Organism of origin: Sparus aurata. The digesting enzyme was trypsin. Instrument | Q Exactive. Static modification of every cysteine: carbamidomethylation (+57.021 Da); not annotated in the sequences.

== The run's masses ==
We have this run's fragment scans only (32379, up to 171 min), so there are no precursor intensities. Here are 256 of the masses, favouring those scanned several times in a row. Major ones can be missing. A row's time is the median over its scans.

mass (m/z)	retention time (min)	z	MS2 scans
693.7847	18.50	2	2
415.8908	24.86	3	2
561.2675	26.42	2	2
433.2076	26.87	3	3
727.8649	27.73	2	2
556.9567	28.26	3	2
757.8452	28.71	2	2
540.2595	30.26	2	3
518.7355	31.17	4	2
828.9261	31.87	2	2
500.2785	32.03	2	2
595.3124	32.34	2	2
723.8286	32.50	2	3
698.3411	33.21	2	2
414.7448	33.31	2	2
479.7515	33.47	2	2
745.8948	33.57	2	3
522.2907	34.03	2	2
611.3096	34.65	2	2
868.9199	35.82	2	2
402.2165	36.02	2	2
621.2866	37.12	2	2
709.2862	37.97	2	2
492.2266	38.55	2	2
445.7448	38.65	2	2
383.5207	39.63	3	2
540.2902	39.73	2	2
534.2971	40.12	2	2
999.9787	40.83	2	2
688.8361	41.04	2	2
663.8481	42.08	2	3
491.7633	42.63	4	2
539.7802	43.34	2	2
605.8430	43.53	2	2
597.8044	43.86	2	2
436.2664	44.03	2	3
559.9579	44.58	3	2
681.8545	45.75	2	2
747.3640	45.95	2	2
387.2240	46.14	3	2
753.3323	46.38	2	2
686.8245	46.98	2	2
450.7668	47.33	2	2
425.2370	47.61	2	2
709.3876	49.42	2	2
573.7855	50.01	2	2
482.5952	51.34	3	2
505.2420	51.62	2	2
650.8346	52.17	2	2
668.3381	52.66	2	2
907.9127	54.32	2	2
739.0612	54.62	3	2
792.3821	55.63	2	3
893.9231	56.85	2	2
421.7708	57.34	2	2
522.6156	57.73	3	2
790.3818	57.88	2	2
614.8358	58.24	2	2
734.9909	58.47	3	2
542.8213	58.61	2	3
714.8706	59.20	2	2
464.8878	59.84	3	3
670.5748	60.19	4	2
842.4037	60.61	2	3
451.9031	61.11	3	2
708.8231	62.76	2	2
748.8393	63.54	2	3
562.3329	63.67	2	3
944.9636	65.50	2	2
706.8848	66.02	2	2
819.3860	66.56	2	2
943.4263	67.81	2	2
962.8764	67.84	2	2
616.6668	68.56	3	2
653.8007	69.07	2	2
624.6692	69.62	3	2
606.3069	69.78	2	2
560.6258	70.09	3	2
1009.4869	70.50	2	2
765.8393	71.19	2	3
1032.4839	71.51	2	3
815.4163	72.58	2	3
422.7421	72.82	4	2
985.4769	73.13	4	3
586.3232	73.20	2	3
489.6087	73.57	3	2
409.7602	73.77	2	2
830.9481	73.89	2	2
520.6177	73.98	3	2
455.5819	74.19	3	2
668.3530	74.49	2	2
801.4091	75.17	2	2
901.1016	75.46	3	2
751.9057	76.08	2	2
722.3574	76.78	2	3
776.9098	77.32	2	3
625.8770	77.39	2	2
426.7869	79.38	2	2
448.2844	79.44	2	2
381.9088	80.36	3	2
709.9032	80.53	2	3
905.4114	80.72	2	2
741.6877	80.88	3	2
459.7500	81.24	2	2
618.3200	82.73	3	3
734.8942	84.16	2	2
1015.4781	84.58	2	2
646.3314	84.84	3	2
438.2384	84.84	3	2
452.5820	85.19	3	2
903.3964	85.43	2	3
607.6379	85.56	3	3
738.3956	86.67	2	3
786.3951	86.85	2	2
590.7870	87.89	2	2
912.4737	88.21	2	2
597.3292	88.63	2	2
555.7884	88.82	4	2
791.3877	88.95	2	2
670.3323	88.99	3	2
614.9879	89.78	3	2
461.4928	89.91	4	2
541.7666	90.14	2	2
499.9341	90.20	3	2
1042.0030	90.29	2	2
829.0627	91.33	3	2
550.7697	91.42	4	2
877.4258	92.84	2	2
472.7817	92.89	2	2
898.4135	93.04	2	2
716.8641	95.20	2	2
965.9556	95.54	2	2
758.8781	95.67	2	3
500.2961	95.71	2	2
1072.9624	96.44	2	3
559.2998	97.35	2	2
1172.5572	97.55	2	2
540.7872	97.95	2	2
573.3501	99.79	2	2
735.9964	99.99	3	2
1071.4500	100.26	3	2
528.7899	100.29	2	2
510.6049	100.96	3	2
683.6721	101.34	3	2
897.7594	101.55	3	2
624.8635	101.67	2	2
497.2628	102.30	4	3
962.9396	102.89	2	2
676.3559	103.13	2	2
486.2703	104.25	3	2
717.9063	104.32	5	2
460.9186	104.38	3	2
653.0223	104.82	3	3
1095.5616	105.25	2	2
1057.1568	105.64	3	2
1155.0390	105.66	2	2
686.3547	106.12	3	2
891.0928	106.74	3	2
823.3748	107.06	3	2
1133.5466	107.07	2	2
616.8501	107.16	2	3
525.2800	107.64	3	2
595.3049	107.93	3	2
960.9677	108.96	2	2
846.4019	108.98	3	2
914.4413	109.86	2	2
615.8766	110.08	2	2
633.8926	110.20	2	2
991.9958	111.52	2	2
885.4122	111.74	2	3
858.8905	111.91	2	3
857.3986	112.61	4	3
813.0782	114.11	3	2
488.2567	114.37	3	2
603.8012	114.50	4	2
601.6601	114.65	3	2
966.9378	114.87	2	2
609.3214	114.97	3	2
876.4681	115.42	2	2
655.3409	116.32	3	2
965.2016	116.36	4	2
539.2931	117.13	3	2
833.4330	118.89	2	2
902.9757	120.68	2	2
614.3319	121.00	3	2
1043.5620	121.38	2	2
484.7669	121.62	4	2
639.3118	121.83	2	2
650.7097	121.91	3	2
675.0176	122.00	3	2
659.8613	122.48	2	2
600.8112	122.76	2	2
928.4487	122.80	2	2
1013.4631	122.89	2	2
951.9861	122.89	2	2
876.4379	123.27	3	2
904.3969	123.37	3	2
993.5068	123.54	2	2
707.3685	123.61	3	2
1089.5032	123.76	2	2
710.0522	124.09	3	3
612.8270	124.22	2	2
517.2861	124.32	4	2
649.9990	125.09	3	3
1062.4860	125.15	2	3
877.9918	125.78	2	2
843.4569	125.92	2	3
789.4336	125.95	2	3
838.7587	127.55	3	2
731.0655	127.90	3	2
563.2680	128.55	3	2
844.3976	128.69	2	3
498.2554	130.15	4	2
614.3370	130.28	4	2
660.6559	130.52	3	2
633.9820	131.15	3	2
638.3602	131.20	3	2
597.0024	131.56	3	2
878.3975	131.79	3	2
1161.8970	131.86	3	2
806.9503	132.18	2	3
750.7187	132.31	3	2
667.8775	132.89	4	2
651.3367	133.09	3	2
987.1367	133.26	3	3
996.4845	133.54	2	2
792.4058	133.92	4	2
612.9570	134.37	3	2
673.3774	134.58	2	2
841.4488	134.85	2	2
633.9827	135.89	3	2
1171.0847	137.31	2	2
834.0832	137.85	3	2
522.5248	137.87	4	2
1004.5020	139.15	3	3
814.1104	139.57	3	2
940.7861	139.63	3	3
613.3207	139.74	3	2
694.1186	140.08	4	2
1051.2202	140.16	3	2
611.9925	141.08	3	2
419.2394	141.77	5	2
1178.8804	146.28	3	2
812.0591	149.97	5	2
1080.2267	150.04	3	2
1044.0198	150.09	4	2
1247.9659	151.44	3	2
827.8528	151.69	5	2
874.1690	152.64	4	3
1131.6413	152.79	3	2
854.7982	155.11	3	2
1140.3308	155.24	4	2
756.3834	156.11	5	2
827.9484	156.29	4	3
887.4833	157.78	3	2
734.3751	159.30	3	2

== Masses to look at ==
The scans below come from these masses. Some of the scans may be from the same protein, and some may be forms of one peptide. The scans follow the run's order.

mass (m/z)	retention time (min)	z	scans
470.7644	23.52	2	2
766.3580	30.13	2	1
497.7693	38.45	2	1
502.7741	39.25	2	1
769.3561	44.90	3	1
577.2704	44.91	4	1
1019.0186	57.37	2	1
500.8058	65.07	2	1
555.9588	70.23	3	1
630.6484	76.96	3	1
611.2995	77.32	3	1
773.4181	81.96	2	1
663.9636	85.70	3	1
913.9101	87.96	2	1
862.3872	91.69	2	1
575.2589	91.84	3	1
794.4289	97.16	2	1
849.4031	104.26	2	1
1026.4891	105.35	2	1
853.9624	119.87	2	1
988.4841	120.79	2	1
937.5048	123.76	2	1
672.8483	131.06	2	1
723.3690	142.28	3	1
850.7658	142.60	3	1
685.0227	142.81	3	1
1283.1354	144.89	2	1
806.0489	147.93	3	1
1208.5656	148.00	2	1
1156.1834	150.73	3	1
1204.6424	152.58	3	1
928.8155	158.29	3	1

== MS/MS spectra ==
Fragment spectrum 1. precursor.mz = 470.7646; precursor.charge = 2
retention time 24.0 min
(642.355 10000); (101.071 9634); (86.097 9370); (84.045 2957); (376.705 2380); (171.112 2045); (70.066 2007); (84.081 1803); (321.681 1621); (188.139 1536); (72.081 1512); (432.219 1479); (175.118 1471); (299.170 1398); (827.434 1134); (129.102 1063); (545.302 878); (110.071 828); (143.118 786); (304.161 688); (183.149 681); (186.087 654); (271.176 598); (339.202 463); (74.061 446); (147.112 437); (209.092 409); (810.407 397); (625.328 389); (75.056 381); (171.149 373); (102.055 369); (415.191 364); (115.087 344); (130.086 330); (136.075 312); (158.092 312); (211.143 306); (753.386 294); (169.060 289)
Best candidate: LGQPIQER
How sure: confident
Not ruled out: none found
Source protein: Heat shock protein 4b (HSPA4, A0A671WZR4)
Assignments:
175.118 y1 +R
304.161 y2 +E
432.219 y3 +Q
545.302 y4 +I
642.355 y5 +P
321.681 y5^2+
827.434 y7 +GQ
171.112 b2 +LG
299.170 b3 +Q
158.092 y1-NH3
415.191 y3-NH3
625.328 y5-NH3
753.386 y6-NH3
376.705 y6-H2O^2+
810.407 y7-NH3
143.118 a2
271.176 a3
183.149 int(PI-CO)
186.087 int(GQ)
211.143 int(PI)
339.202 int(QPI)
70.066 imm. P
84.045 imm. E-H2O
86.097 imm. L/I
101.071 imm. Q
102.055 imm. E

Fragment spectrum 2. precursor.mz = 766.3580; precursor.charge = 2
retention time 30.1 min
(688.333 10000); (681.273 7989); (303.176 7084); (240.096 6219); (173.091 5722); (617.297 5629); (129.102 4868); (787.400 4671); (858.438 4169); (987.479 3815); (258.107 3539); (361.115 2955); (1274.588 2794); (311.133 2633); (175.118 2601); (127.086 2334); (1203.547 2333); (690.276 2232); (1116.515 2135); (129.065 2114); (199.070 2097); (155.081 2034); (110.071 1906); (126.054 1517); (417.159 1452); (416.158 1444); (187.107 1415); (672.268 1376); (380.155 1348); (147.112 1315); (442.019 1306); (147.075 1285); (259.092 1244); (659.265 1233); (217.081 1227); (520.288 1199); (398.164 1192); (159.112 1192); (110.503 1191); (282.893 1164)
Best candidate: EQASEEAVAGAADQR
How sure: fairly confident
Not ruled out: none found
Source protein: Phosphatidylinositol-4-phosphate 5-kinase, type I, alpha, a (LOC115579165, A0A671VZU5)
Assignments:
175.118 y1 +R
303.176 y2 +Q
617.297 y6
688.333 y7 +A
787.400 y8 +V
858.438 y9 +A
987.479 y10 +E
1116.515 y11 +E
1203.547 y12 +S
1274.588 y13 +A
258.107 b2 +EQ
240.096 b2-H2O
311.133 b3-H2O
398.164 b4-H2O
129.065 int(AG)
199.070 int(SE-H2O)
217.081 int(SE)
259.092 int(EE)
417.159 int(ASEE)

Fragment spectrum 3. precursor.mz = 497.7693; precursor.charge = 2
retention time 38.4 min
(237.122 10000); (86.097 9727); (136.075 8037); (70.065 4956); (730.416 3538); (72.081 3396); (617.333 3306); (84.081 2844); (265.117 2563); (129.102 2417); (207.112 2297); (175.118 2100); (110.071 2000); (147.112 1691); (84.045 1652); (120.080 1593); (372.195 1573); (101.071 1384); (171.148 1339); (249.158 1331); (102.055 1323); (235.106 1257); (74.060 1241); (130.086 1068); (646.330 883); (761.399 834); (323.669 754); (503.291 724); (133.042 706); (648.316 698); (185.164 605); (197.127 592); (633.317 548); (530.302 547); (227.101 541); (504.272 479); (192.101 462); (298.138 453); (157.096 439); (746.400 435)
Best candidate: TYISNLQR
How sure: confident
Not ruled out: none found
Source protein: Intermediate filament protein ON3-like (LOC115585627, A0A671YCQ4)
Assignments:
175.118 y1 +R
530.302 y4 +NLQ
617.333 y5 +S
730.416 y6 +I
265.117 b2 +TY
74.060 a1
237.122 a2
84.045 imm. Q-NH3
86.097 imm. L/I
101.071 imm. Q
136.075 imm. Y

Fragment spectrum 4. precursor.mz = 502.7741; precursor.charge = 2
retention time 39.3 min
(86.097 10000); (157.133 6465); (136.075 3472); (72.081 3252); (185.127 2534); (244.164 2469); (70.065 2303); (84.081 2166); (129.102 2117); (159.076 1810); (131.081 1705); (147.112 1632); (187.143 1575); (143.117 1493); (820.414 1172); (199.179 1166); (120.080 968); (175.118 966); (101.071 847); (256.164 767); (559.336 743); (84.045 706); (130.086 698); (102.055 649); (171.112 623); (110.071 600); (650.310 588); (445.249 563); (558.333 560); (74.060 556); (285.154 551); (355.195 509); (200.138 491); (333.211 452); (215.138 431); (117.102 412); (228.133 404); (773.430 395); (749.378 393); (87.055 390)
Best candidate: AIAVNYEPK
How sure: confident
Not ruled out: none found
Source protein: Intermediate filament protein ON3-like (LOC115585627, A0A671YCQ4)
Assignments:
147.112 y1 +K
244.164 y2 +P
650.310 y5 +NYE
749.378 y6 +V
820.414 y7 +A
185.127 b2 +AI
256.164 b3 +A
129.102 y1-H2O
130.086 y1-NH3
355.195 y3-H2O
157.133 a2
143.117 int(AV-CO)
171.112 int(AV)
285.154 int(AVN)
70.065 imm. P
72.081 imm. V
84.045 imm. E-H2O
84.081 imm. K-NH3
86.097 imm. L/I
87.055 imm. N
102.055 imm. E
136.075 imm. Y

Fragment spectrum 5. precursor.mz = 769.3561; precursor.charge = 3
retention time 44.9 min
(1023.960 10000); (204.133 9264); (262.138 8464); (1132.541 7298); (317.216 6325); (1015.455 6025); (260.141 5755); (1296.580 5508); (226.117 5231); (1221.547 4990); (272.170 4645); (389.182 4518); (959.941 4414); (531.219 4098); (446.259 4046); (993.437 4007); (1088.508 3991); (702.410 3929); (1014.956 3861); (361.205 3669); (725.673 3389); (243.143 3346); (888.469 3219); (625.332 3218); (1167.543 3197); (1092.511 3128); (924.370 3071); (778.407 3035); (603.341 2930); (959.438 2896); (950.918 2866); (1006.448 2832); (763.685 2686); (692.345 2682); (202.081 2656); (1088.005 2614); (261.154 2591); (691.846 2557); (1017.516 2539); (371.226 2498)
Best candidate: MKEEQYDHLDEADVNKVDK
How sure: confident
Not ruled out: none found
Source protein: Heat shock protein 4b (HSPA4, A0A671WZR4)
Assignments:
262.138 y2 +DK
361.205 y3 +V
603.341 y5 +NK
702.410 y6 +V
888.469 y8 +AD
1017.516 y9 +E
1132.541 y10 +D
691.846 y12^2+ +HL
959.438 y16^2+
1023.960 y17^2+ +E
1088.005 y18^2+ +K
725.673 y18^3+
260.141 b2 +MK
389.182 b3 +E
924.370 b7
531.219 b8^2+ +H
950.918 y16-NH3^2+
1014.956 y17-H2O^2+
1015.455 y17-NH3^2+
763.685 prec-NH3^3+
243.143 int(NK)
692.345 y12^2+ isotope
959.941 y16^2+ isotope
1088.508 y18^2+ isotope
Another precursor seems to contribute: KIENCNYAVELGK/2 at m/z 769.39, with y2 204.133, y3 317.216, b3 371.226, y4 446.259, b8 993.437, b9 1092.511, y10 1167.543, b10 1221.547, y11 1296.580

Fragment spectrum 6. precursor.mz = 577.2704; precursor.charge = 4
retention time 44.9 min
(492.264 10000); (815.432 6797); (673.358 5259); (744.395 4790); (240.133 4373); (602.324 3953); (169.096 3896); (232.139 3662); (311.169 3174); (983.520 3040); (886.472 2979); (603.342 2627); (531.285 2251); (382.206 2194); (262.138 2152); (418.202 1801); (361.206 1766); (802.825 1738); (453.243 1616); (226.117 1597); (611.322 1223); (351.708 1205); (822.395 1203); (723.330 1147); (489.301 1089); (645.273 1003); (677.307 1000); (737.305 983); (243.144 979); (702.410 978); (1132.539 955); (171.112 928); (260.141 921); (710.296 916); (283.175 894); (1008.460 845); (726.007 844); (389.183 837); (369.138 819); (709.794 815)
Same neutral mass as scan 5, at another charge and at about the same time. Recurring here: scan 5's b2, b3, y2, y3, y5, y6 and y10.
Best candidate: MKEEQYDHLDEADVNKVDK
How sure: confident
Not ruled out: none found
Source protein: Heat shock protein 4b (HSPA4, A0A671WZR4)
Assignments:
262.138 y2 +DK
361.206 y3 +V
489.301 y4 +K
603.342 y5 +N
702.410 y6 +V
351.708 y6^2+
1132.539 y10
260.141 b2 +MK
389.183 b3 +E
645.273 b10^2+
709.794 b11^2+ +E
802.825 b13^2+ +AD
710.296 b11^2+ isotope

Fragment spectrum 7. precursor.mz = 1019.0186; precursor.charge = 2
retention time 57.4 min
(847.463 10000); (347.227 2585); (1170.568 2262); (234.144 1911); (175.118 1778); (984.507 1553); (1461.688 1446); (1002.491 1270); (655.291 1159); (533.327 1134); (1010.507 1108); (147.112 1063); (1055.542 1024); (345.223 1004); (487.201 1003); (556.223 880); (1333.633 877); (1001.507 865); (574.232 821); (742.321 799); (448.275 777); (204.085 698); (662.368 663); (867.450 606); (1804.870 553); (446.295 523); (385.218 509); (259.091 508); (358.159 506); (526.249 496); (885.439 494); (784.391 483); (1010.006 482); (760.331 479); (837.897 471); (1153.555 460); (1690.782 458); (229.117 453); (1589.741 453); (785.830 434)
Best candidate: RVEAAQETVADYQQTISK
How sure: confident
Not ruled out: none found
Source protein: Dynactin subunit 1 (DCTN1, A0A671VPS1)
Assignments:
147.112 y1 +K
234.144 y2 +S
347.227 y3 +I
448.275 y4 +T
867.450 y7 +YQQ
385.218 b3 +RVE
784.391 b7
885.439 b8 +T
984.507 b9 +V
1055.542 b10 +A
1170.568 b11 +D
1333.633 b12 +Y
1461.688 b13 +Q
1589.741 b14 +Q
1690.782 b15 +T
1010.006 prec-H2O^2+
1010.507 prec-NH3^2+
229.117 int(VE)

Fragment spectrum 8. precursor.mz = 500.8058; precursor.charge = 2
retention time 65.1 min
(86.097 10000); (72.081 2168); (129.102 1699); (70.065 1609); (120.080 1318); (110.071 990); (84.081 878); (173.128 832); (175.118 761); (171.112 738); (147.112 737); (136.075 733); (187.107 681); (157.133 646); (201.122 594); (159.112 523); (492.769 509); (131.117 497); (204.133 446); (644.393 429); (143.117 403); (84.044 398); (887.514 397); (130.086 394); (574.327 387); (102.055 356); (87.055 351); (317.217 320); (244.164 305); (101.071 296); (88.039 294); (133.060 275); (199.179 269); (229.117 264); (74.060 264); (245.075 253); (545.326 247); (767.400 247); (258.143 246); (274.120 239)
Best candidate: IGSVVEVIGK
How sure: confident
Not ruled out: none found
Source protein: Dynactin subunit 1 (DCTN1, A0A671VPS1)
Assignments:
147.112 y1 +K
204.133 y2 +G
317.217 y3 +I
545.326 y5 +EV
644.393 y6 +V
887.514 y9 +GSV
171.112 b2 +IG
258.143 b3 +S
129.102 y1-H2O
130.086 y1-NH3
187.107 y2-NH3
143.117 a2
201.122 int(VE-CO)
229.117 int(VE)
72.081 imm. V
84.044 imm. E-H2O
84.081 imm. K-NH3
86.097 imm. L/I
102.055 imm. E

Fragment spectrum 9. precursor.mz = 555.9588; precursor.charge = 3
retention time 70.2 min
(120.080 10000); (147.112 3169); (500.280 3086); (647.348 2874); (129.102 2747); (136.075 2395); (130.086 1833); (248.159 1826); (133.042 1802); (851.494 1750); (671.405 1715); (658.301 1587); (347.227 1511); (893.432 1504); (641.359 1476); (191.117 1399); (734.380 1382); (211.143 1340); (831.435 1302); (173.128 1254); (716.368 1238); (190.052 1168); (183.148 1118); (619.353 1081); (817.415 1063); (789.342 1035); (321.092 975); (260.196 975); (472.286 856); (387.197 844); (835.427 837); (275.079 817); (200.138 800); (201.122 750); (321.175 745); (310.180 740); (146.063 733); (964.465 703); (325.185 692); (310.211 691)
Best candidate: TRELFSTCNPIVTK
How sure: confident
Not ruled out: none found
Source protein: Heat shock protein 4b (HSPA4, A0A671WZR4)
Assignments:
147.112 y1 +K
248.159 y2 +T
347.227 y3 +V
671.405 y6 +NPI
831.435 y7 +C
387.197 b3 +TRE
500.280 b4 +L
647.348 b5 +F
734.380 b6 +S
835.427 b7 +T
129.102 y1-H2O
130.086 y1-NH3
716.368 b6-H2O
817.415 b7-H2O
472.286 a4
619.353 a5
173.128 int(VT-CO)
183.148 int(PI-CO)
201.122 int(VT)
211.143 int(PI)
275.079 int(CN)
310.211 int(PIV)
325.185 int(NPI)
120.080 imm. F
133.042 imm. C(cam)

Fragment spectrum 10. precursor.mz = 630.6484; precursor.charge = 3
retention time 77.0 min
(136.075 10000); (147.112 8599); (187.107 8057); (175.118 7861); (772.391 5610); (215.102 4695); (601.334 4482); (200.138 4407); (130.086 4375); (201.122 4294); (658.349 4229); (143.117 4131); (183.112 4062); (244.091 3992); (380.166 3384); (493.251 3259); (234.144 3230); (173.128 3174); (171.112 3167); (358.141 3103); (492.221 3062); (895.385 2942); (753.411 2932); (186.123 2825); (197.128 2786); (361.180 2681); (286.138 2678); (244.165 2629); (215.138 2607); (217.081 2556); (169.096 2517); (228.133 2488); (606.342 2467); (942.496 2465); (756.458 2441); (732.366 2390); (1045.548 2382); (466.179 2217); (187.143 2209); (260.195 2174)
Best candidate: AVDQVYGSQGLNGPESLR
How sure: fairly confident
Not ruled out: none found
Source protein: Dynactin subunit 1 (DCTN1, A0A671VPS1)
Assignments:
175.118 y1 +R
658.349 y6
772.391 y7 +N
942.496 y9 +GL
171.112 b2 +AV
286.138 b3 +D
143.117 a2
136.075 imm. Y

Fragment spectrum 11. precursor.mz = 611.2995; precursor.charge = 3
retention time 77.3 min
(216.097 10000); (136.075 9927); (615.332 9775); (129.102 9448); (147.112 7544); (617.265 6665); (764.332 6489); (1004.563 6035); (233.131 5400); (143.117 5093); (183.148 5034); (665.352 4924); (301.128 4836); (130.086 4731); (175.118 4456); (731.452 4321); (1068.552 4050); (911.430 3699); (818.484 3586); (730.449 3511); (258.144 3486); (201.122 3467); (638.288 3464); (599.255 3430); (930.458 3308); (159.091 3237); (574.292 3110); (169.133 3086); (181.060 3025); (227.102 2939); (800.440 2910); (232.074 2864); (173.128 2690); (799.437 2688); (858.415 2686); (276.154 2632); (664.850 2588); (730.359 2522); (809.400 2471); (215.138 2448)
Best candidate: HYTSQFPLQDPELEK
How sure: confident
Not ruled out: none found
Source protein: Exocyst complex component (EXOC6B, A0A671VBK1)
Assignments:
147.112 y1 +K
276.154 y2 +E
615.332 y5 +PEL
730.359 y6 +D
858.415 y7 +Q
1068.552 y9 +PL
301.128 b2 +HY
617.265 b5 +TSQ
764.332 b6 +F
129.102 y1-H2O
130.086 y1-NH3
258.144 y2-H2O
599.255 b5-H2O
136.075 imm. Y

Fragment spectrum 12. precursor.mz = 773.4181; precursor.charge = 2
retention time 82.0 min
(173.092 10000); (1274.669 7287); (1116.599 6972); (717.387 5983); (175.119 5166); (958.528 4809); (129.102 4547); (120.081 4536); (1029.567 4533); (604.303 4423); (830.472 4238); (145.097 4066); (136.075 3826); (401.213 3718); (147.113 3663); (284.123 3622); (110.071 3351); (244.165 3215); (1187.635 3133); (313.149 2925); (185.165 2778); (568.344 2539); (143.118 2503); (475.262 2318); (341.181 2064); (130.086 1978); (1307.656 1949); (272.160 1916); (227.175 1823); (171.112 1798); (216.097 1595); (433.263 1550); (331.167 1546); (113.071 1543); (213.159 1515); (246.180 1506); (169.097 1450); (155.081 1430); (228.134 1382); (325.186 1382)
Best candidate: TAVSASAQLLEQTAR
How sure: confident
Not ruled out: none found
Source protein: Dynactin subunit 1 (DCTN1, A0A671VPS1)
Assignments:
175.119 y1 +R
475.262 y4 +QTA
604.303 y5 +E
717.387 y6 +L
830.472 y7 +L
958.528 y8 +Q
1029.567 y9 +A
1116.599 y10 +S
1187.635 y11 +A
1274.669 y12 +S
173.092 b2 +TA
272.160 b3 +V
155.081 b2-H2O
341.181 b4-H2O
145.097 a2
244.165 a3
143.118 int(AV-CO)
171.112 int(AV)
227.175 int(LL)

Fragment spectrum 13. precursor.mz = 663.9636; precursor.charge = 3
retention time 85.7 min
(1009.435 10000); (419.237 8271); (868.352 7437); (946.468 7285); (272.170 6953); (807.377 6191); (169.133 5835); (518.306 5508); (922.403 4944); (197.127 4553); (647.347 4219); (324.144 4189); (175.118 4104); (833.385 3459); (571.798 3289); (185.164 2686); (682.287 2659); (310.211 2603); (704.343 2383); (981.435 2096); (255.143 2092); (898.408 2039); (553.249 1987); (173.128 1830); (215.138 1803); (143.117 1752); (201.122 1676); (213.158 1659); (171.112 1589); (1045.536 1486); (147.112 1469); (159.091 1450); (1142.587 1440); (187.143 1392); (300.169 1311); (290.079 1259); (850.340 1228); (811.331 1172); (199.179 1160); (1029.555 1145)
Best candidate: WHSAAEEGLSDCEVFPR
How sure: confident
Not ruled out: none found
Source protein: Heat shock protein 4b (HSPA4, A0A671WZR4)
Assignments:
175.118 y1 +R
272.170 y2 +P
419.237 y3 +F
518.306 y4 +V
647.347 y5 +E
807.377 y6 +C
922.403 y7 +D
1009.435 y8 +S
324.144 b2 +WH
553.249 b5 +SAA
682.287 b6 +E
811.331 b7 +E
868.352 b8 +G
981.435 b9 +L
255.143 y2-NH3
850.340 b8-H2O
143.117 int(GL-CO)
171.112 int(GL)
173.128 int(LS-CO)
201.122 int(LS)
290.079 int(CE)
159.091 imm. W

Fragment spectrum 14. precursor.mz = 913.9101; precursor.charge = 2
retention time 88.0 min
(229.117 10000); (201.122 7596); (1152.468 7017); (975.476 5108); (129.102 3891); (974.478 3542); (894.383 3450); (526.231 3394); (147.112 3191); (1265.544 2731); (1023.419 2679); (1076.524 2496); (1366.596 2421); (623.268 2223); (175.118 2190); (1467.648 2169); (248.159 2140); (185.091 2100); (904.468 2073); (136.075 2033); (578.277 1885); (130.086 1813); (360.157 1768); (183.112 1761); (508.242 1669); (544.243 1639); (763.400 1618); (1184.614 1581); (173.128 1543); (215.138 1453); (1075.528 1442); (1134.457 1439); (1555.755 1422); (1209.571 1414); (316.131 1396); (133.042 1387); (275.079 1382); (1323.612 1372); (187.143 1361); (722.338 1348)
Best candidate: EVMTTIEEGDVDEMTK
How sure: fairly confident
Not ruled out: none found
Source protein: Lysine-specific demethylase (KDM3B, A0A671VC46)
Assignments:
147.112 y1 +K
248.159 y2 +T
508.242 y4 +EM
623.268 y5 +D
722.338 y6 +V
894.383 y8 +GD
1023.419 y9 +E
1152.468 y10 +E
1265.544 y11 +I
1366.596 y12 +T
1467.648 y13 +T
229.117 b2 +EV
360.157 b3 +M
129.102 y1-H2O
130.086 y1-NH3
1134.457 y10-H2O
544.243 b5-H2O
201.122 a2
187.143 int(TI-CO)
215.138 int(TI)

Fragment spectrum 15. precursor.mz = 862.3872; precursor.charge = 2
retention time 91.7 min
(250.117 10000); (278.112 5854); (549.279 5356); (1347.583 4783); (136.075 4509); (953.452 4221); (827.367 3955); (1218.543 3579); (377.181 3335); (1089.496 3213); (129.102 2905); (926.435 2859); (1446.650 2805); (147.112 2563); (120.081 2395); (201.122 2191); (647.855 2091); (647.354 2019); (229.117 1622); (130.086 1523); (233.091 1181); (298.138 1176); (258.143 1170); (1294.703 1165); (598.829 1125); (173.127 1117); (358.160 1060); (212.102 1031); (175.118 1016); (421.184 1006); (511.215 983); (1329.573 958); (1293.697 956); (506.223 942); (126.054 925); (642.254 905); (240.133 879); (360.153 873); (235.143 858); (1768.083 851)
Best candidate: NYVEEYVYDMRDK
How sure: confident
Not ruled out: none found
Source protein: Heat shock protein 4b (HSPA4, A0A671WZR4)
Assignments:
147.112 y1 +K
549.279 y4 +MRD
827.367 y6 +YD
926.435 y7 +V
1089.496 y8 +Y
1218.543 y9 +E
1347.583 y10 +E
1446.650 y11 +V
278.112 b2 +NY
377.181 b3 +V
506.223 b4 +E
129.102 y1-H2O
130.086 y1-NH3
1329.573 y10-H2O
360.153 b3-NH3
250.117 a2
201.122 int(VE-CO)
229.117 int(VE)
358.160 int(VEE)
136.075 imm. Y

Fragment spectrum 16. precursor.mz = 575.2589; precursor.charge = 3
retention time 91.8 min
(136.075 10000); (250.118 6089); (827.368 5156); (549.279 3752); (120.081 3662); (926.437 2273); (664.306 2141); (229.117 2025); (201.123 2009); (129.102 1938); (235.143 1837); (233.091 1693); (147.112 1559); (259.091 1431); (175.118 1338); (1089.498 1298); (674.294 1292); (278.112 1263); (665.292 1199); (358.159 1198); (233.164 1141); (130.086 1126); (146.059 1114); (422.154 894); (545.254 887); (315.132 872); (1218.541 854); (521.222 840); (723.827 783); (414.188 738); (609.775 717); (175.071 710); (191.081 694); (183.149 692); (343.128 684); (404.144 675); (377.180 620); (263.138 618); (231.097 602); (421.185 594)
The same neutral mass as scan 15, in a different charge state and at about the same time. The peaks in common include that scan's b2, b3, y1, y4, y6, y7, y8 and y9.
Best candidate: NYVEEYVYDMRDK
How sure: confident
Not ruled out: none found
Source protein: Heat shock protein 4b (HSPA4, A0A671WZR4)
Assignments:
147.112 y1 +K
549.279 y4 +MRD
664.306 y5 +D
827.368 y6 +Y
414.188 y6^2+
926.437 y7 +V
1089.498 y8 +Y
545.254 y8^2+
1218.541 y9 +E
609.775 y9^2+
674.294 y10^2+ +E
723.827 y11^2+ +V
278.112 b2 +NY
377.180 b3 +V
129.102 y1-H2O
130.086 y1-NH3
665.292 y10-H2O^2+
250.118 a2
201.123 int(VE-CO)
229.117 int(VE)
231.097 int(EE-CO)
235.143 int(YV-CO)
259.091 int(EE)
263.138 int(YV)
358.159 int(VEE)
404.144 int(EEY-H2O)
422.154 int(EEY)
521.222 int(YVEE)
136.075 imm. Y

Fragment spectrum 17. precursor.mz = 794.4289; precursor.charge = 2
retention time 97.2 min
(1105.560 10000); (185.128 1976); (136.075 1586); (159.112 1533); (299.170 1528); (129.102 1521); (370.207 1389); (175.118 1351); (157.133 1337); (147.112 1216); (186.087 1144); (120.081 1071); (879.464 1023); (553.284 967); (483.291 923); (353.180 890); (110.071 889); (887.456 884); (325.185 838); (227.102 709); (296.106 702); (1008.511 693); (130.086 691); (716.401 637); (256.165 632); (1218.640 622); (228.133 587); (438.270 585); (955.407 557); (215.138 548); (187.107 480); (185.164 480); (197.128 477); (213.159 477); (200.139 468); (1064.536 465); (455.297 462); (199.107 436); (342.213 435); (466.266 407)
Best candidate: ALANLPEYTQALQR
How sure: confident
Not ruled out: none found
Source protein: Serine--tRNA ligase, mitochondrial (SARS2, A0A671UJA7)
Assignments:
175.118 y1 +R
716.401 y6
879.464 y7 +Y
1008.511 y8 +E
1105.560 y9 +P
553.284 y9^2+
1218.640 y10 +L
185.128 b2 +AL
256.165 b3 +A
370.207 b4 +N
483.291 b5 +L
353.180 b4-NH3
466.266 b5-NH3
157.133 a2
342.213 a4
455.297 a5
186.087 int(AN)
199.107 int(PE-CO)
200.139 int(NL-CO)
227.102 int(PE)
228.133 int(NL)
299.170 int(LAN)
325.185 int(NLP)
136.075 imm. Y

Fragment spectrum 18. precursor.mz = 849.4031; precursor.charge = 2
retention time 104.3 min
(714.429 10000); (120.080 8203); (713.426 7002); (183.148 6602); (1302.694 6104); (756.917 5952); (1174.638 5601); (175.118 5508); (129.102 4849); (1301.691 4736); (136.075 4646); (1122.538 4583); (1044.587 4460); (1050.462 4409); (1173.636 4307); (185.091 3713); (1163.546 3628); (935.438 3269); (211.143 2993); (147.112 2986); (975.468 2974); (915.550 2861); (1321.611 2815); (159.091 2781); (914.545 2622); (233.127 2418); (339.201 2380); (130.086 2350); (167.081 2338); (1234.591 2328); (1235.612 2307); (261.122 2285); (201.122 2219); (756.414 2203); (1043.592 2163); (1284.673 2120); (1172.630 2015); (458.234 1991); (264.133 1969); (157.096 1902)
Best candidate: FTQSALDCMAVEVAR
How sure: fairly confident
Not ruled out: none found
Source protein: Dynactin subunit 1 (DCTN1, A0A671VPS1)
Assignments:
175.118 y1 +R
935.438 y8
1050.462 y9 +D
1163.546 y10 +L
1234.591 y11 +A
1321.611 y12 +S
120.080 imm. F

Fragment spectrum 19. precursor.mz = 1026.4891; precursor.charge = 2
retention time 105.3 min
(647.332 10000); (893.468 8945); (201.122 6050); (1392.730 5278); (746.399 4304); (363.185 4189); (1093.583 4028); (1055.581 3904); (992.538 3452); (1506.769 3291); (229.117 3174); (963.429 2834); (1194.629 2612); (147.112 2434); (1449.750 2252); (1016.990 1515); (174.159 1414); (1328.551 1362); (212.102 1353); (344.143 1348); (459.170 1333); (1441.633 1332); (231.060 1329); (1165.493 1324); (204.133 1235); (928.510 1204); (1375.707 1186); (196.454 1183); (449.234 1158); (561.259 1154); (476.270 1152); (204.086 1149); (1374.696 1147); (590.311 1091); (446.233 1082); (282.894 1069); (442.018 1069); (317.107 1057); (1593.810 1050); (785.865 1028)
Best candidate: DIDDSGGPTTTVFVGNISEK
How sure: confident
Not ruled out: none found
Source protein: RNA binding motif protein 25 (RBM25, A0A671YLF9)
Assignments:
147.112 y1 +K
363.185 y3 +SE
476.270 y4 +I
590.311 y5 +N
647.332 y6 +G
746.399 y7 +V
893.468 y8 +F
992.538 y9 +V
1093.583 y10 +T
1194.629 y11 +T
1392.730 y13 +PT
1449.750 y14 +G
1506.769 y15 +G
1593.810 y16 +S
229.117 b2 +DI
344.143 b3 +D
459.170 b4 +D
1375.707 y13-NH3
201.122 a2
212.102 int(GGP)
231.060 int(DD)
317.107 int(DSGG)
449.234 int(TTVF)

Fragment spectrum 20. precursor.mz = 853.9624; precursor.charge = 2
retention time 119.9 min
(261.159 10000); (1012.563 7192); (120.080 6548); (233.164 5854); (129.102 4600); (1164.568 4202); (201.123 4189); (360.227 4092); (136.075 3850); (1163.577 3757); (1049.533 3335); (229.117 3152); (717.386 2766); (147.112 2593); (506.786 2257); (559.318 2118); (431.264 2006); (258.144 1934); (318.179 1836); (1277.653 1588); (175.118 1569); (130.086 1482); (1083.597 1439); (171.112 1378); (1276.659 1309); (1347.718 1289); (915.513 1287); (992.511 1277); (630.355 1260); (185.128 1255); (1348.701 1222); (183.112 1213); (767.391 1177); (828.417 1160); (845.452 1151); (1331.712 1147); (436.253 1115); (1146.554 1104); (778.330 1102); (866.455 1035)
Best candidate: LFVALNGFQSAGNQLK
How sure: confident
Not ruled out: none found
Source protein: Very long-chain specific acyl-CoA dehydrogenase, mitochondrial (ACADVL, A0A671W870)
Assignments:
147.112 y1 +K
559.318 y5
630.355 y6 +A
717.386 y7 +S
845.452 y8 +Q
992.511 y9 +F
1049.533 y10 +G
1163.577 y11 +N
1276.659 y12 +L
261.159 b2 +LF
360.227 b3 +V
431.264 b4 +A
129.102 y1-H2O
130.086 y1-NH3
828.417 y8-NH3
1146.554 y11-NH3
233.164 a2
171.112 int(VA)
185.128 int(AL)
318.179 int(FVA)
120.080 imm. F
1277.653 y12 isotope
Another precursor seems to contribute: VETGVLKPGM[Oxidation]VVTFAPPQLTTEVK/3 at m/z 853.14, with b2 229.117, y8 915.513, y9 1012.563, y10 1083.597, y12 1331.712

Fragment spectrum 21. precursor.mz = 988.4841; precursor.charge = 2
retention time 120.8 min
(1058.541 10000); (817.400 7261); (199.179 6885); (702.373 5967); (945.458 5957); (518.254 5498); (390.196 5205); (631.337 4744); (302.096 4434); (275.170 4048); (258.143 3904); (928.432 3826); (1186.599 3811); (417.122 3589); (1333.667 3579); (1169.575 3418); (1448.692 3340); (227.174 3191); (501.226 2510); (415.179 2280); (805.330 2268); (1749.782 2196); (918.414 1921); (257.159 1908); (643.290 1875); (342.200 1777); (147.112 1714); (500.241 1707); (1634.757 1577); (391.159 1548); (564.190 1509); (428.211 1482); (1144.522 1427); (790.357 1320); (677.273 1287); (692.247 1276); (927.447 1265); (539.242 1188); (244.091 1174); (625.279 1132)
Best candidate: LLDGEDFQLQDALQDQK
How sure: confident
Not ruled out: none found
Source protein: Keratin 18a, tandem duplicate 1 (LOC115585319, A0A671U6B7) (or a close relative)
Assignments:
147.112 y1 +K
275.170 y2 +Q
390.196 y3 +D
518.254 y4 +Q
631.337 y5 +L
702.373 y6 +A
817.400 y7 +D
945.458 y8 +Q
1058.541 y9 +L
1186.599 y10 +Q
1333.667 y11 +F
1448.692 y12 +D
1634.757 y14 +GE
1749.782 y15 +D
227.174 b2 +LL
342.200 b3 +D
643.290 b6 +GED
790.357 b7 +F
918.414 b8 +Q
257.159 y2-H2O
258.143 y2-NH3
500.241 y4-H2O
501.226 y4-NH3
927.447 y8-H2O
928.432 y8-NH3
1169.575 y10-NH3
625.279 b6-H2O
199.179 a2
244.091 int(QD)
302.096 int(DGE)
391.159 int(DFQ)
415.179 int(LDGE)
417.122 int(DGED)
428.211 int(LQDA)

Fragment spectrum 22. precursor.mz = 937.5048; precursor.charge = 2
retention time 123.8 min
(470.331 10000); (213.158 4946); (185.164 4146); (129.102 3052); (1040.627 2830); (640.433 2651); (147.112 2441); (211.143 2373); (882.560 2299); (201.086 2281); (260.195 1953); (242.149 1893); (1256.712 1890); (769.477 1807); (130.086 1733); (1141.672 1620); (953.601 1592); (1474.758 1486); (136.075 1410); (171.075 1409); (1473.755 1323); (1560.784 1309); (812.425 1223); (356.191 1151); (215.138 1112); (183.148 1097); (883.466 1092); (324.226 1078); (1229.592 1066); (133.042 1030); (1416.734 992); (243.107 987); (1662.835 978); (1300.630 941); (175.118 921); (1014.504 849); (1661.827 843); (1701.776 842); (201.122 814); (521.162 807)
Best candidate: VLTSGCDTSALEGLPLIK
How sure: confident
Not ruled out: none found
Source protein: Copper homeostasis protein cutC homolog (CUTC, A0A671YE60)
Assignments:
147.112 y1 +K
260.195 y2 +I
470.331 y4 +PL
640.433 y6 +GL
769.477 y7 +E
882.560 y8 +L
953.601 y9 +A
1040.627 y10 +S
1141.672 y11 +T
1256.712 y12 +D
1416.734 y13 +C
1473.755 y14 +G
1560.784 y15 +S
1661.827 y16 +T
213.158 b2 +VL
129.102 y1-H2O
130.086 y1-NH3
185.164 a2
183.148 int(LP-CO)
211.143 int(LP)
215.138 int(LT)
324.226 int(LPL)
133.042 imm. C(cam)
1474.758 y14 isotope
1662.835 y16 isotope

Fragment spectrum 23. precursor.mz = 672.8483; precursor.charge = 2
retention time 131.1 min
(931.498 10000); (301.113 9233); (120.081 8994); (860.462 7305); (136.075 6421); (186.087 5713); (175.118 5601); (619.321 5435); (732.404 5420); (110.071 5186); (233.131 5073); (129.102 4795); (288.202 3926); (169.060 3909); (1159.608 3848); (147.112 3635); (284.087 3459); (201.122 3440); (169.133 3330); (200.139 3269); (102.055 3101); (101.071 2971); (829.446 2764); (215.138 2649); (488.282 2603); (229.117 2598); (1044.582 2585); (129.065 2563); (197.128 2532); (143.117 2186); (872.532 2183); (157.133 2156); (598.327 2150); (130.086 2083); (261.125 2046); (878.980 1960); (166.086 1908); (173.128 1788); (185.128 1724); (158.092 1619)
Best candidate: GQDLAQLMAEIR
How sure: confident
Not ruled out: none found
Source protein: Keratin 18a, tandem duplicate 1 (LOC115585319, A0A671U6B7) (or a close relative)
Assignments:
175.118 y1 +R
288.202 y2 +I
488.282 y4 +AE
619.321 y5 +M
732.404 y6 +L
860.462 y7 +Q
931.498 y8 +A
1044.582 y9 +L
1159.608 y10 +D
186.087 b2 +GQ
301.113 b3 +D
169.060 b2-NH3
284.087 b3-NH3
158.092 a2
157.133 int(LA-CO)
185.128 int(LA)
201.122 int(DL-CO)
229.117 int(DL)
101.071 imm. Q
102.055 imm. E

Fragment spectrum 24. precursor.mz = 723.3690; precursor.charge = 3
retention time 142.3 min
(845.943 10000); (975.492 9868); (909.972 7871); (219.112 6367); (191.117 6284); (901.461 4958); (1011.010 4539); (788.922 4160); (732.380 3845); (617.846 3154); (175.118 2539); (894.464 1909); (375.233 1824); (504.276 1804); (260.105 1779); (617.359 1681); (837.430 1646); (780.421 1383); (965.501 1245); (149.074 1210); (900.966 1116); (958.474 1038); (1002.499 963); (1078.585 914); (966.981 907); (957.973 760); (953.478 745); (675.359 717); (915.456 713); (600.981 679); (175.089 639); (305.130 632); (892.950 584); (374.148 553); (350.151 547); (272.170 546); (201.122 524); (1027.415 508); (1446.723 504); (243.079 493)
Best candidate: FAMQNLNDRLANYLETVR
How sure: confident
Not ruled out: none found
Source protein: Keratin 18a, tandem duplicate 1 (LOC115585319, A0A671U6B7) (or a close relative)
Assignments:
175.118 y1 +R
375.233 y3 +TV
504.276 y4 +E
617.359 y5 +L
780.421 y6 +Y
894.464 y7 +N
965.501 y8 +A
1078.585 y9 +L
617.846 y10^2+ +R
675.359 y11^2+ +D
732.380 y12^2+ +N
788.922 y13^2+ +L
845.943 y14^2+ +N
909.972 y15^2+ +Q
975.492 y16^2+ +M
1011.010 y17^2+ +A
219.112 b2 +FA
350.151 b3 +M
1446.723 y12-NH3
837.430 y14-NH3^2+
900.966 y15-H2O^2+
901.461 y15-NH3^2+
966.981 y16-NH3^2+
1002.499 y17-NH3^2+
191.117 a2
201.122 int(TV)
260.105 int(MQ)
374.148 int(MQN)

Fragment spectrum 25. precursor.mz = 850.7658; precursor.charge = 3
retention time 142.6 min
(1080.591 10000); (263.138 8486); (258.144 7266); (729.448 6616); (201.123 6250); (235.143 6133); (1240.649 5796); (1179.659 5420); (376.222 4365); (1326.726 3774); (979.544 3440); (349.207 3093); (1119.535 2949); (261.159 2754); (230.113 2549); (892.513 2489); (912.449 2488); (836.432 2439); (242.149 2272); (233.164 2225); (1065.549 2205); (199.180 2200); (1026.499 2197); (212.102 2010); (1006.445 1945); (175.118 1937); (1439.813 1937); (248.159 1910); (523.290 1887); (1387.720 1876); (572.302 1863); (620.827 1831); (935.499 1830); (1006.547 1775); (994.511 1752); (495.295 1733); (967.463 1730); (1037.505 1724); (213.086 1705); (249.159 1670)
Best candidate: TVGLQTQTNGYFPHAVMGWLTTK
How sure: confident
Not ruled out: none found
Source protein: 3-ketoacyl-CoA reductase (HSD17B12, A0A671XZP5)
Assignments:
248.159 y2 +TK
349.207 y3 +T
836.432 y7
935.499 y8 +V
572.302 y10^2+ +HA
1240.649 y11 +P
620.827 y11^2+
1387.720 y12 +F
1026.499 y18^2+
201.123 b2 +TV
258.144 b3 +G
967.463 y17-NH3^2+
Another precursor seems to contribute: YVLFVTSYPLTITGK/2 at m/z 851.48, with b2 263.138, b3 376.222, b4 523.290, y7 729.448, y8 892.513, y9 979.544, y10 1080.591, y11 1179.659, y12 1326.726, y13 1439.813

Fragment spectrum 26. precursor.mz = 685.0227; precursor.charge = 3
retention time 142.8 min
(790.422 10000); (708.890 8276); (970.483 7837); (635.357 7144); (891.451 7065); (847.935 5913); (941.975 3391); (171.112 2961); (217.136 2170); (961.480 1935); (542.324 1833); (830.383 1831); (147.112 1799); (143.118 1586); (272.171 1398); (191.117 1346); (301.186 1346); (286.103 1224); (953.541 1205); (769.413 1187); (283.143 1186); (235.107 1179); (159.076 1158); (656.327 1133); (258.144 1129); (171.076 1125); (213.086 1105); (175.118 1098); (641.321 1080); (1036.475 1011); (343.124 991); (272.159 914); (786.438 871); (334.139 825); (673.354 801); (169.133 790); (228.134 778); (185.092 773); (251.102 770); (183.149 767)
Best candidate: LGTSDYFGEIALLMNRPR
How sure: confident
Not ruled out: none found
Source protein: cAMP-dependent protein kinase type I-alpha regulatory subunit (PRKAR1A, A0A671UCD8)
Assignments:
175.118 y1 +R
272.171 y2 +P
673.354 y5 +MNR
786.438 y6 +L
635.357 y11^2+
708.890 y12^2+ +F
790.422 y13^2+ +Y
847.935 y14^2+ +D
941.975 y16^2+ +TS
970.483 y17^2+ +G
171.112 b2 +LG
272.159 b3 +T
891.451 b16^2+
656.327 y5-NH3
769.413 y6-NH3
953.541 y8-NH3
961.480 y17-H2O^2+
143.118 a2
159.076 int(GT)
334.139 int(FGE)

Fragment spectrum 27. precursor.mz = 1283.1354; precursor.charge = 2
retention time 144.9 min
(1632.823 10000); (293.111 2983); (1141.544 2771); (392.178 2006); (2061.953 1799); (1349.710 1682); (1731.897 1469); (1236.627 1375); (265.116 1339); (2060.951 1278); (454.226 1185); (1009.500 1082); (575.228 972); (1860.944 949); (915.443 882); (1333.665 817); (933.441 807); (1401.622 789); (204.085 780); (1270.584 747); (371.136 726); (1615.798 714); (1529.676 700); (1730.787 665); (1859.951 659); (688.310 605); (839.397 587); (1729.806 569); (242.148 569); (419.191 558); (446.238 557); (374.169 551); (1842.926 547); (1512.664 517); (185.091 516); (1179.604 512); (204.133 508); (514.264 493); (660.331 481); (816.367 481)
Best candidate: EMGAFGLQVPADLGGLGLSNTQYAR
How sure: fairly confident
Not ruled out: none found
Source protein: Very long-chain specific acyl-CoA dehydrogenase, mitochondrial (ACADVL, A0A671W870)
Assignments:
839.397 y7
1009.500 y9 +GL
1179.604 y11 +GL
1236.627 y12 +G
1349.710 y13 +L
1632.823 y16 +PAD
1731.897 y17 +V
1859.951 y18 +Q
933.441 b9
1615.798 y16-NH3
1842.926 y18-NH3
371.136 b4-H2O
575.228 b6-H2O
688.310 b7-H2O
816.367 b8-H2O
242.148 int(LQ)
446.238 int(FGLQ)
454.226 int(PADLG)
1860.944 y18 isotope

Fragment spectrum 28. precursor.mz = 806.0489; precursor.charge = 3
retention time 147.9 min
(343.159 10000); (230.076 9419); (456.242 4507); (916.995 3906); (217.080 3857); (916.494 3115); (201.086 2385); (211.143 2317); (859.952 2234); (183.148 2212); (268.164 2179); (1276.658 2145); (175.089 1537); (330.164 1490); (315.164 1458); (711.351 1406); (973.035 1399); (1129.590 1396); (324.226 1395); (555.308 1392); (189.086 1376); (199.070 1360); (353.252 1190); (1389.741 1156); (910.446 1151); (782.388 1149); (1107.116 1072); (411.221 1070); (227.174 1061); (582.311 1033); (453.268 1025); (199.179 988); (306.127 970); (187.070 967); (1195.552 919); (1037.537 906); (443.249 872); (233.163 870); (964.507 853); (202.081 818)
Best candidate: DNLIVPILEEEAQNTSSAGESEA
How sure: tentative
Not ruled out: none found
Source protein: MOB-like protein phocein (MOB4, A0A671YE95), if the peptide is right
Assignments:
306.127 y3 +SEA
230.076 b2 +DN
343.159 b3 +L
456.242 b4 +I
555.308 b5 +V
201.086 y2-H2O
202.081 a2
315.164 a3
324.226 int(PIL)
453.268 int(PILE)
582.311 int(PILEE)
711.351 int(PILEEE)

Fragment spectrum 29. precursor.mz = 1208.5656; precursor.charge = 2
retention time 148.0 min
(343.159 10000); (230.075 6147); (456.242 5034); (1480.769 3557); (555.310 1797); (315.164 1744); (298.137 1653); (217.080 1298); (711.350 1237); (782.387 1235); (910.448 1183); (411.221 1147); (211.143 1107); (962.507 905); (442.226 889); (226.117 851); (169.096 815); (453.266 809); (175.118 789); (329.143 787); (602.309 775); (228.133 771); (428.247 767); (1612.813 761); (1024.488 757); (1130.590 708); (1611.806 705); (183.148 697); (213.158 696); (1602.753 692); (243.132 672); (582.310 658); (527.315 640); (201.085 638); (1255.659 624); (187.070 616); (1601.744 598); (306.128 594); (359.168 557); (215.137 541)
Best candidate: DNLIVPILEEEAQNTSSAGESEA
How sure: tentative
Not ruled out: none found
Source protein: MOB-like protein phocein (MOB4, A0A671YE95), if the peptide is right
Assignments:
306.128 y3 +SEA
230.075 b2 +DN
343.159 b3 +L
456.242 b4 +I
555.310 b5 +V
201.085 y2-H2O
315.164 a3
428.247 a4
527.315 a5
183.148 int(PI-CO)
187.070 int(GE)
211.143 int(PI)
213.158 int(IV)
215.137 int(LE-CO)
217.080 int(ES)
228.133 int(NL)
243.132 int(LE)
329.143 int(EAQ)
453.266 int(PILE)
582.310 int(PILEE)
711.350 int(PILEEE)

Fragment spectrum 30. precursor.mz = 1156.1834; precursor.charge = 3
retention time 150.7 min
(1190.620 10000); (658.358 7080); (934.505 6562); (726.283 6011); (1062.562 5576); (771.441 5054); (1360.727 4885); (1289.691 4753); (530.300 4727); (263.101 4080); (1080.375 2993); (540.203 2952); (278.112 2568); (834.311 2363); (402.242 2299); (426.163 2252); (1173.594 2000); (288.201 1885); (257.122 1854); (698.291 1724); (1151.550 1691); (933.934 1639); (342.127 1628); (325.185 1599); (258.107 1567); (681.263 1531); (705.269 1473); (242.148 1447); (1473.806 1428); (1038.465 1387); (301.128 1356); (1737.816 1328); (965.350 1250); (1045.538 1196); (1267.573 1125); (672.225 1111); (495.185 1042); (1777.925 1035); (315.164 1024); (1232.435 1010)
Best candidate: DFYNWPDESFEEMDSTLAVQQYIQQNIR
How sure: fairly confident
Not ruled out: none found
Source protein: MOB-like protein phocein (MOB4, A0A671YE95)
Assignments:
288.201 y2 +IR
402.242 y3 +N
530.300 y4 +Q
658.358 y5 +Q
771.441 y6 +I
934.505 y7 +Y
1062.562 y8 +Q
1190.620 y9 +Q
1289.691 y10 +V
1360.727 y11 +A
1473.806 y12 +L
263.101 b2 +DF
426.163 b3 +Y
540.203 b4 +N
726.283 b5 +W
1045.538 y8-NH3
1173.594 y9-NH3
698.291 a5
242.148 int(IQ)
257.122 int(QQ)
278.112 int(YN)
301.128 int(NW)
342.127 int(PDE)
705.269 int(PDESFE)

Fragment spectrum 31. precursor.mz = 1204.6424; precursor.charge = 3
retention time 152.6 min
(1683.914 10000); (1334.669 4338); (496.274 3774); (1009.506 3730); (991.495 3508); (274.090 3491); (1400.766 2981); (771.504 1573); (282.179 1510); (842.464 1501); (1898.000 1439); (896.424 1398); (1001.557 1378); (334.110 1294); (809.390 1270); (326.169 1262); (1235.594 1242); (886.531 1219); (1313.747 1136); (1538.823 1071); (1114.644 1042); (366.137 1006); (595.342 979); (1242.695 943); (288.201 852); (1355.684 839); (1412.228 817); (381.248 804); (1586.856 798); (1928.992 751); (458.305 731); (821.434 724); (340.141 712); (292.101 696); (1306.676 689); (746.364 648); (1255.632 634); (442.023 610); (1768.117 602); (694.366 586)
Best candidate: AMHIQLDSLPEVPALVDVPSVSAQLDDSLLGLLR
How sure: fairly confident
Not ruled out: none found
Source protein: Cytokine receptor-like factor 3 (LOC115575493, A0A671X5X8)
Assignments:
288.201 y2 +LR
458.305 y4 +GL
771.504 y7 +SLL
886.531 y8 +D
1001.557 y9 +D
1114.644 y10 +L
1242.695 y11 +Q
1313.747 y12 +A
1400.766 y13 +S
1586.856 y15 +SV
1683.914 y16 +P
842.464 y16^2+
1898.000 y18 +DV
340.141 b3 +AMH
694.366 b6 +IQL
809.390 b7 +D
896.424 b8 +S
1009.506 b9 +L
1235.594 b11 +PE
1334.669 b12 +V
1928.992 b18
991.495 b9-H2O
1306.676 a12
282.179 int(PAL)
326.169 int(PEV)
381.248 int(VPAL)
496.274 int(PALVD)
595.342 int(PALVDV)

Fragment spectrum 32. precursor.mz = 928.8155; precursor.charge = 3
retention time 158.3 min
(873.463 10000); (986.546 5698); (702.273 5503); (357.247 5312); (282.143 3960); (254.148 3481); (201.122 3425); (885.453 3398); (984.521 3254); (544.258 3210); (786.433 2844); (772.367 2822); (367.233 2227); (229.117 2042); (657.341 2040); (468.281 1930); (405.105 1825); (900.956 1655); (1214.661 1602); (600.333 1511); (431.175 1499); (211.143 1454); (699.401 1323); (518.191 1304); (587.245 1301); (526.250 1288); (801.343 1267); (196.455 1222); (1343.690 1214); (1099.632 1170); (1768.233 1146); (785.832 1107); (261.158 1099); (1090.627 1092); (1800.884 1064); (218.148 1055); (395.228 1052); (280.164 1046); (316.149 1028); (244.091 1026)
Best candidate: no confident match

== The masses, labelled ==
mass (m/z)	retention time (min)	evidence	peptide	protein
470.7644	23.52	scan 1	LGQPIQER	HSPA4
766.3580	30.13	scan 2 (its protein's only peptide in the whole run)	EQASEEAVAGAADQR	Phosphatidylinositol-4-phosphate 5-kinase, type I, alpha, a (A0A671VZU5) (rests on one peptide)
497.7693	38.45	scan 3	TYISNLQR	Intermediate filament protein ON3-like (A0A671YCQ4)
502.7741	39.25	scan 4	AIAVNYEPK	Intermediate filament protein ON3-like (A0A671YCQ4)
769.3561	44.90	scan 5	MKEEQYDHLDEADVNKVDK	HSPA4
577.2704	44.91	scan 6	MKEEQYDHLDEADVNKVDK	HSPA4
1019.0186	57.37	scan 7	RVEAAQETVADYQQTISK	DCTN1
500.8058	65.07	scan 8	IGSVVEVIGK	DCTN1
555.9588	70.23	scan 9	TRELFSTCNPIVTK	HSPA4
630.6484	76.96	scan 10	AVDQVYGSQGLNGPESLR	DCTN1
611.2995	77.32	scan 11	HYTSQFPLQDPELEK	EXOC6B
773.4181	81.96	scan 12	TAVSASAQLLEQTAR	DCTN1
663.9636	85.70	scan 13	WHSAAEEGLSDCEVFPR	HSPA4
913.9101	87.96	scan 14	EVMTTIEEGDVDEMTK	KDM3B
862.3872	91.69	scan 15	NYVEEYVYDMRDK	HSPA4
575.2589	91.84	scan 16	NYVEEYVYDMRDK	HSPA4
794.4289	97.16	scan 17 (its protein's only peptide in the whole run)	ALANLPEYTQALQR	SARS2 (rests on one peptide)
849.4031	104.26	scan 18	FTQSALDCMAVEVAR	DCTN1
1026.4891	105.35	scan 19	DIDDSGGPTTTVFVGNISEK	RBM25
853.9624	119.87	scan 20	LFVALNGFQSAGNQLK	ACADVL
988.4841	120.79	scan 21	LLDGEDFQLQDALQDQK	Keratin 18a, tandem duplicate 1 (A0A671U6B7) (or a close relative)
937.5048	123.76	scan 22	VLTSGCDTSALEGLPLIK	CUTC
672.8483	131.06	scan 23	GQDLAQLMAEIR	Keratin 18a, tandem duplicate 1 (A0A671U6B7) (or a close relative)
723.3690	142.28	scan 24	FAMQNLNDRLANYLETVR	Keratin 18a, tandem duplicate 1 (A0A671U6B7) (or a close relative)
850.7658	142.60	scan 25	TVGLQTQTNGYFPHAVMGWLTTK	HSD17B12
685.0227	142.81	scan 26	LGTSDYFGEIALLMNRPR	PRKAR1A
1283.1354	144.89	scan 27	EMGAFGLQVPADLGGLGLSNTQYAR	ACADVL
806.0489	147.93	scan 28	DNLIVPILEEEAQNTSSAGESEA (uncertain)	MOB4, if the peptide is right
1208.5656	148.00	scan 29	DNLIVPILEEEAQNTSSAGESEA (uncertain)	MOB4, if the peptide is right
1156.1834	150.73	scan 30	DFYNWPDESFEEMDSTLAVQQYIQQNIR	MOB4
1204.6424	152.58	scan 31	AMHIQLDSLPEVPALVDVPSVSAQLDDSLLGLLR	Cytokine receptor-like factor 3 (A0A671X5X8)
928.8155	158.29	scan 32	unknown	-

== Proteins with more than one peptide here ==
- Scans 1, 5, 6, 9, 13, 15 and 16: 5 peptides of Heat shock protein 4b (HSPA4, A0A671WZR4). These scans cover residues 406-422, 627-639, 689-696, 726-744 and 780-793 of its 849 residues.
- Scans 3 and 4: 2 peptides of Intermediate filament protein ON3-like (LOC115585627, A0A671YCQ4). These scans cover residues 122-129 and 397-405 of its 424 residues.
- Scans 7, 8, 10, 12 and 18: 5 peptides of Dynactin subunit 1 (DCTN1, A0A671VPS1). These scans cover residues 15-24, 491-508, 741-755, 862-879 and 1160-1174 of its 1261 residues.
- Scans 20 and 27: 2 peptides of Very long-chain specific acyl-CoA dehydrogenase, mitochondrial (ACADVL, A0A671W870). These scans cover residues 109-133 and 441-456 of its 625 residues.
- Scans 21, 23 and 24: 3 peptides of Keratin 18a, tandem duplicate 1 (LOC115585319, A0A671U6B7). These scans cover residues 83-100, 243-254 and 384-400 of its 427 residues.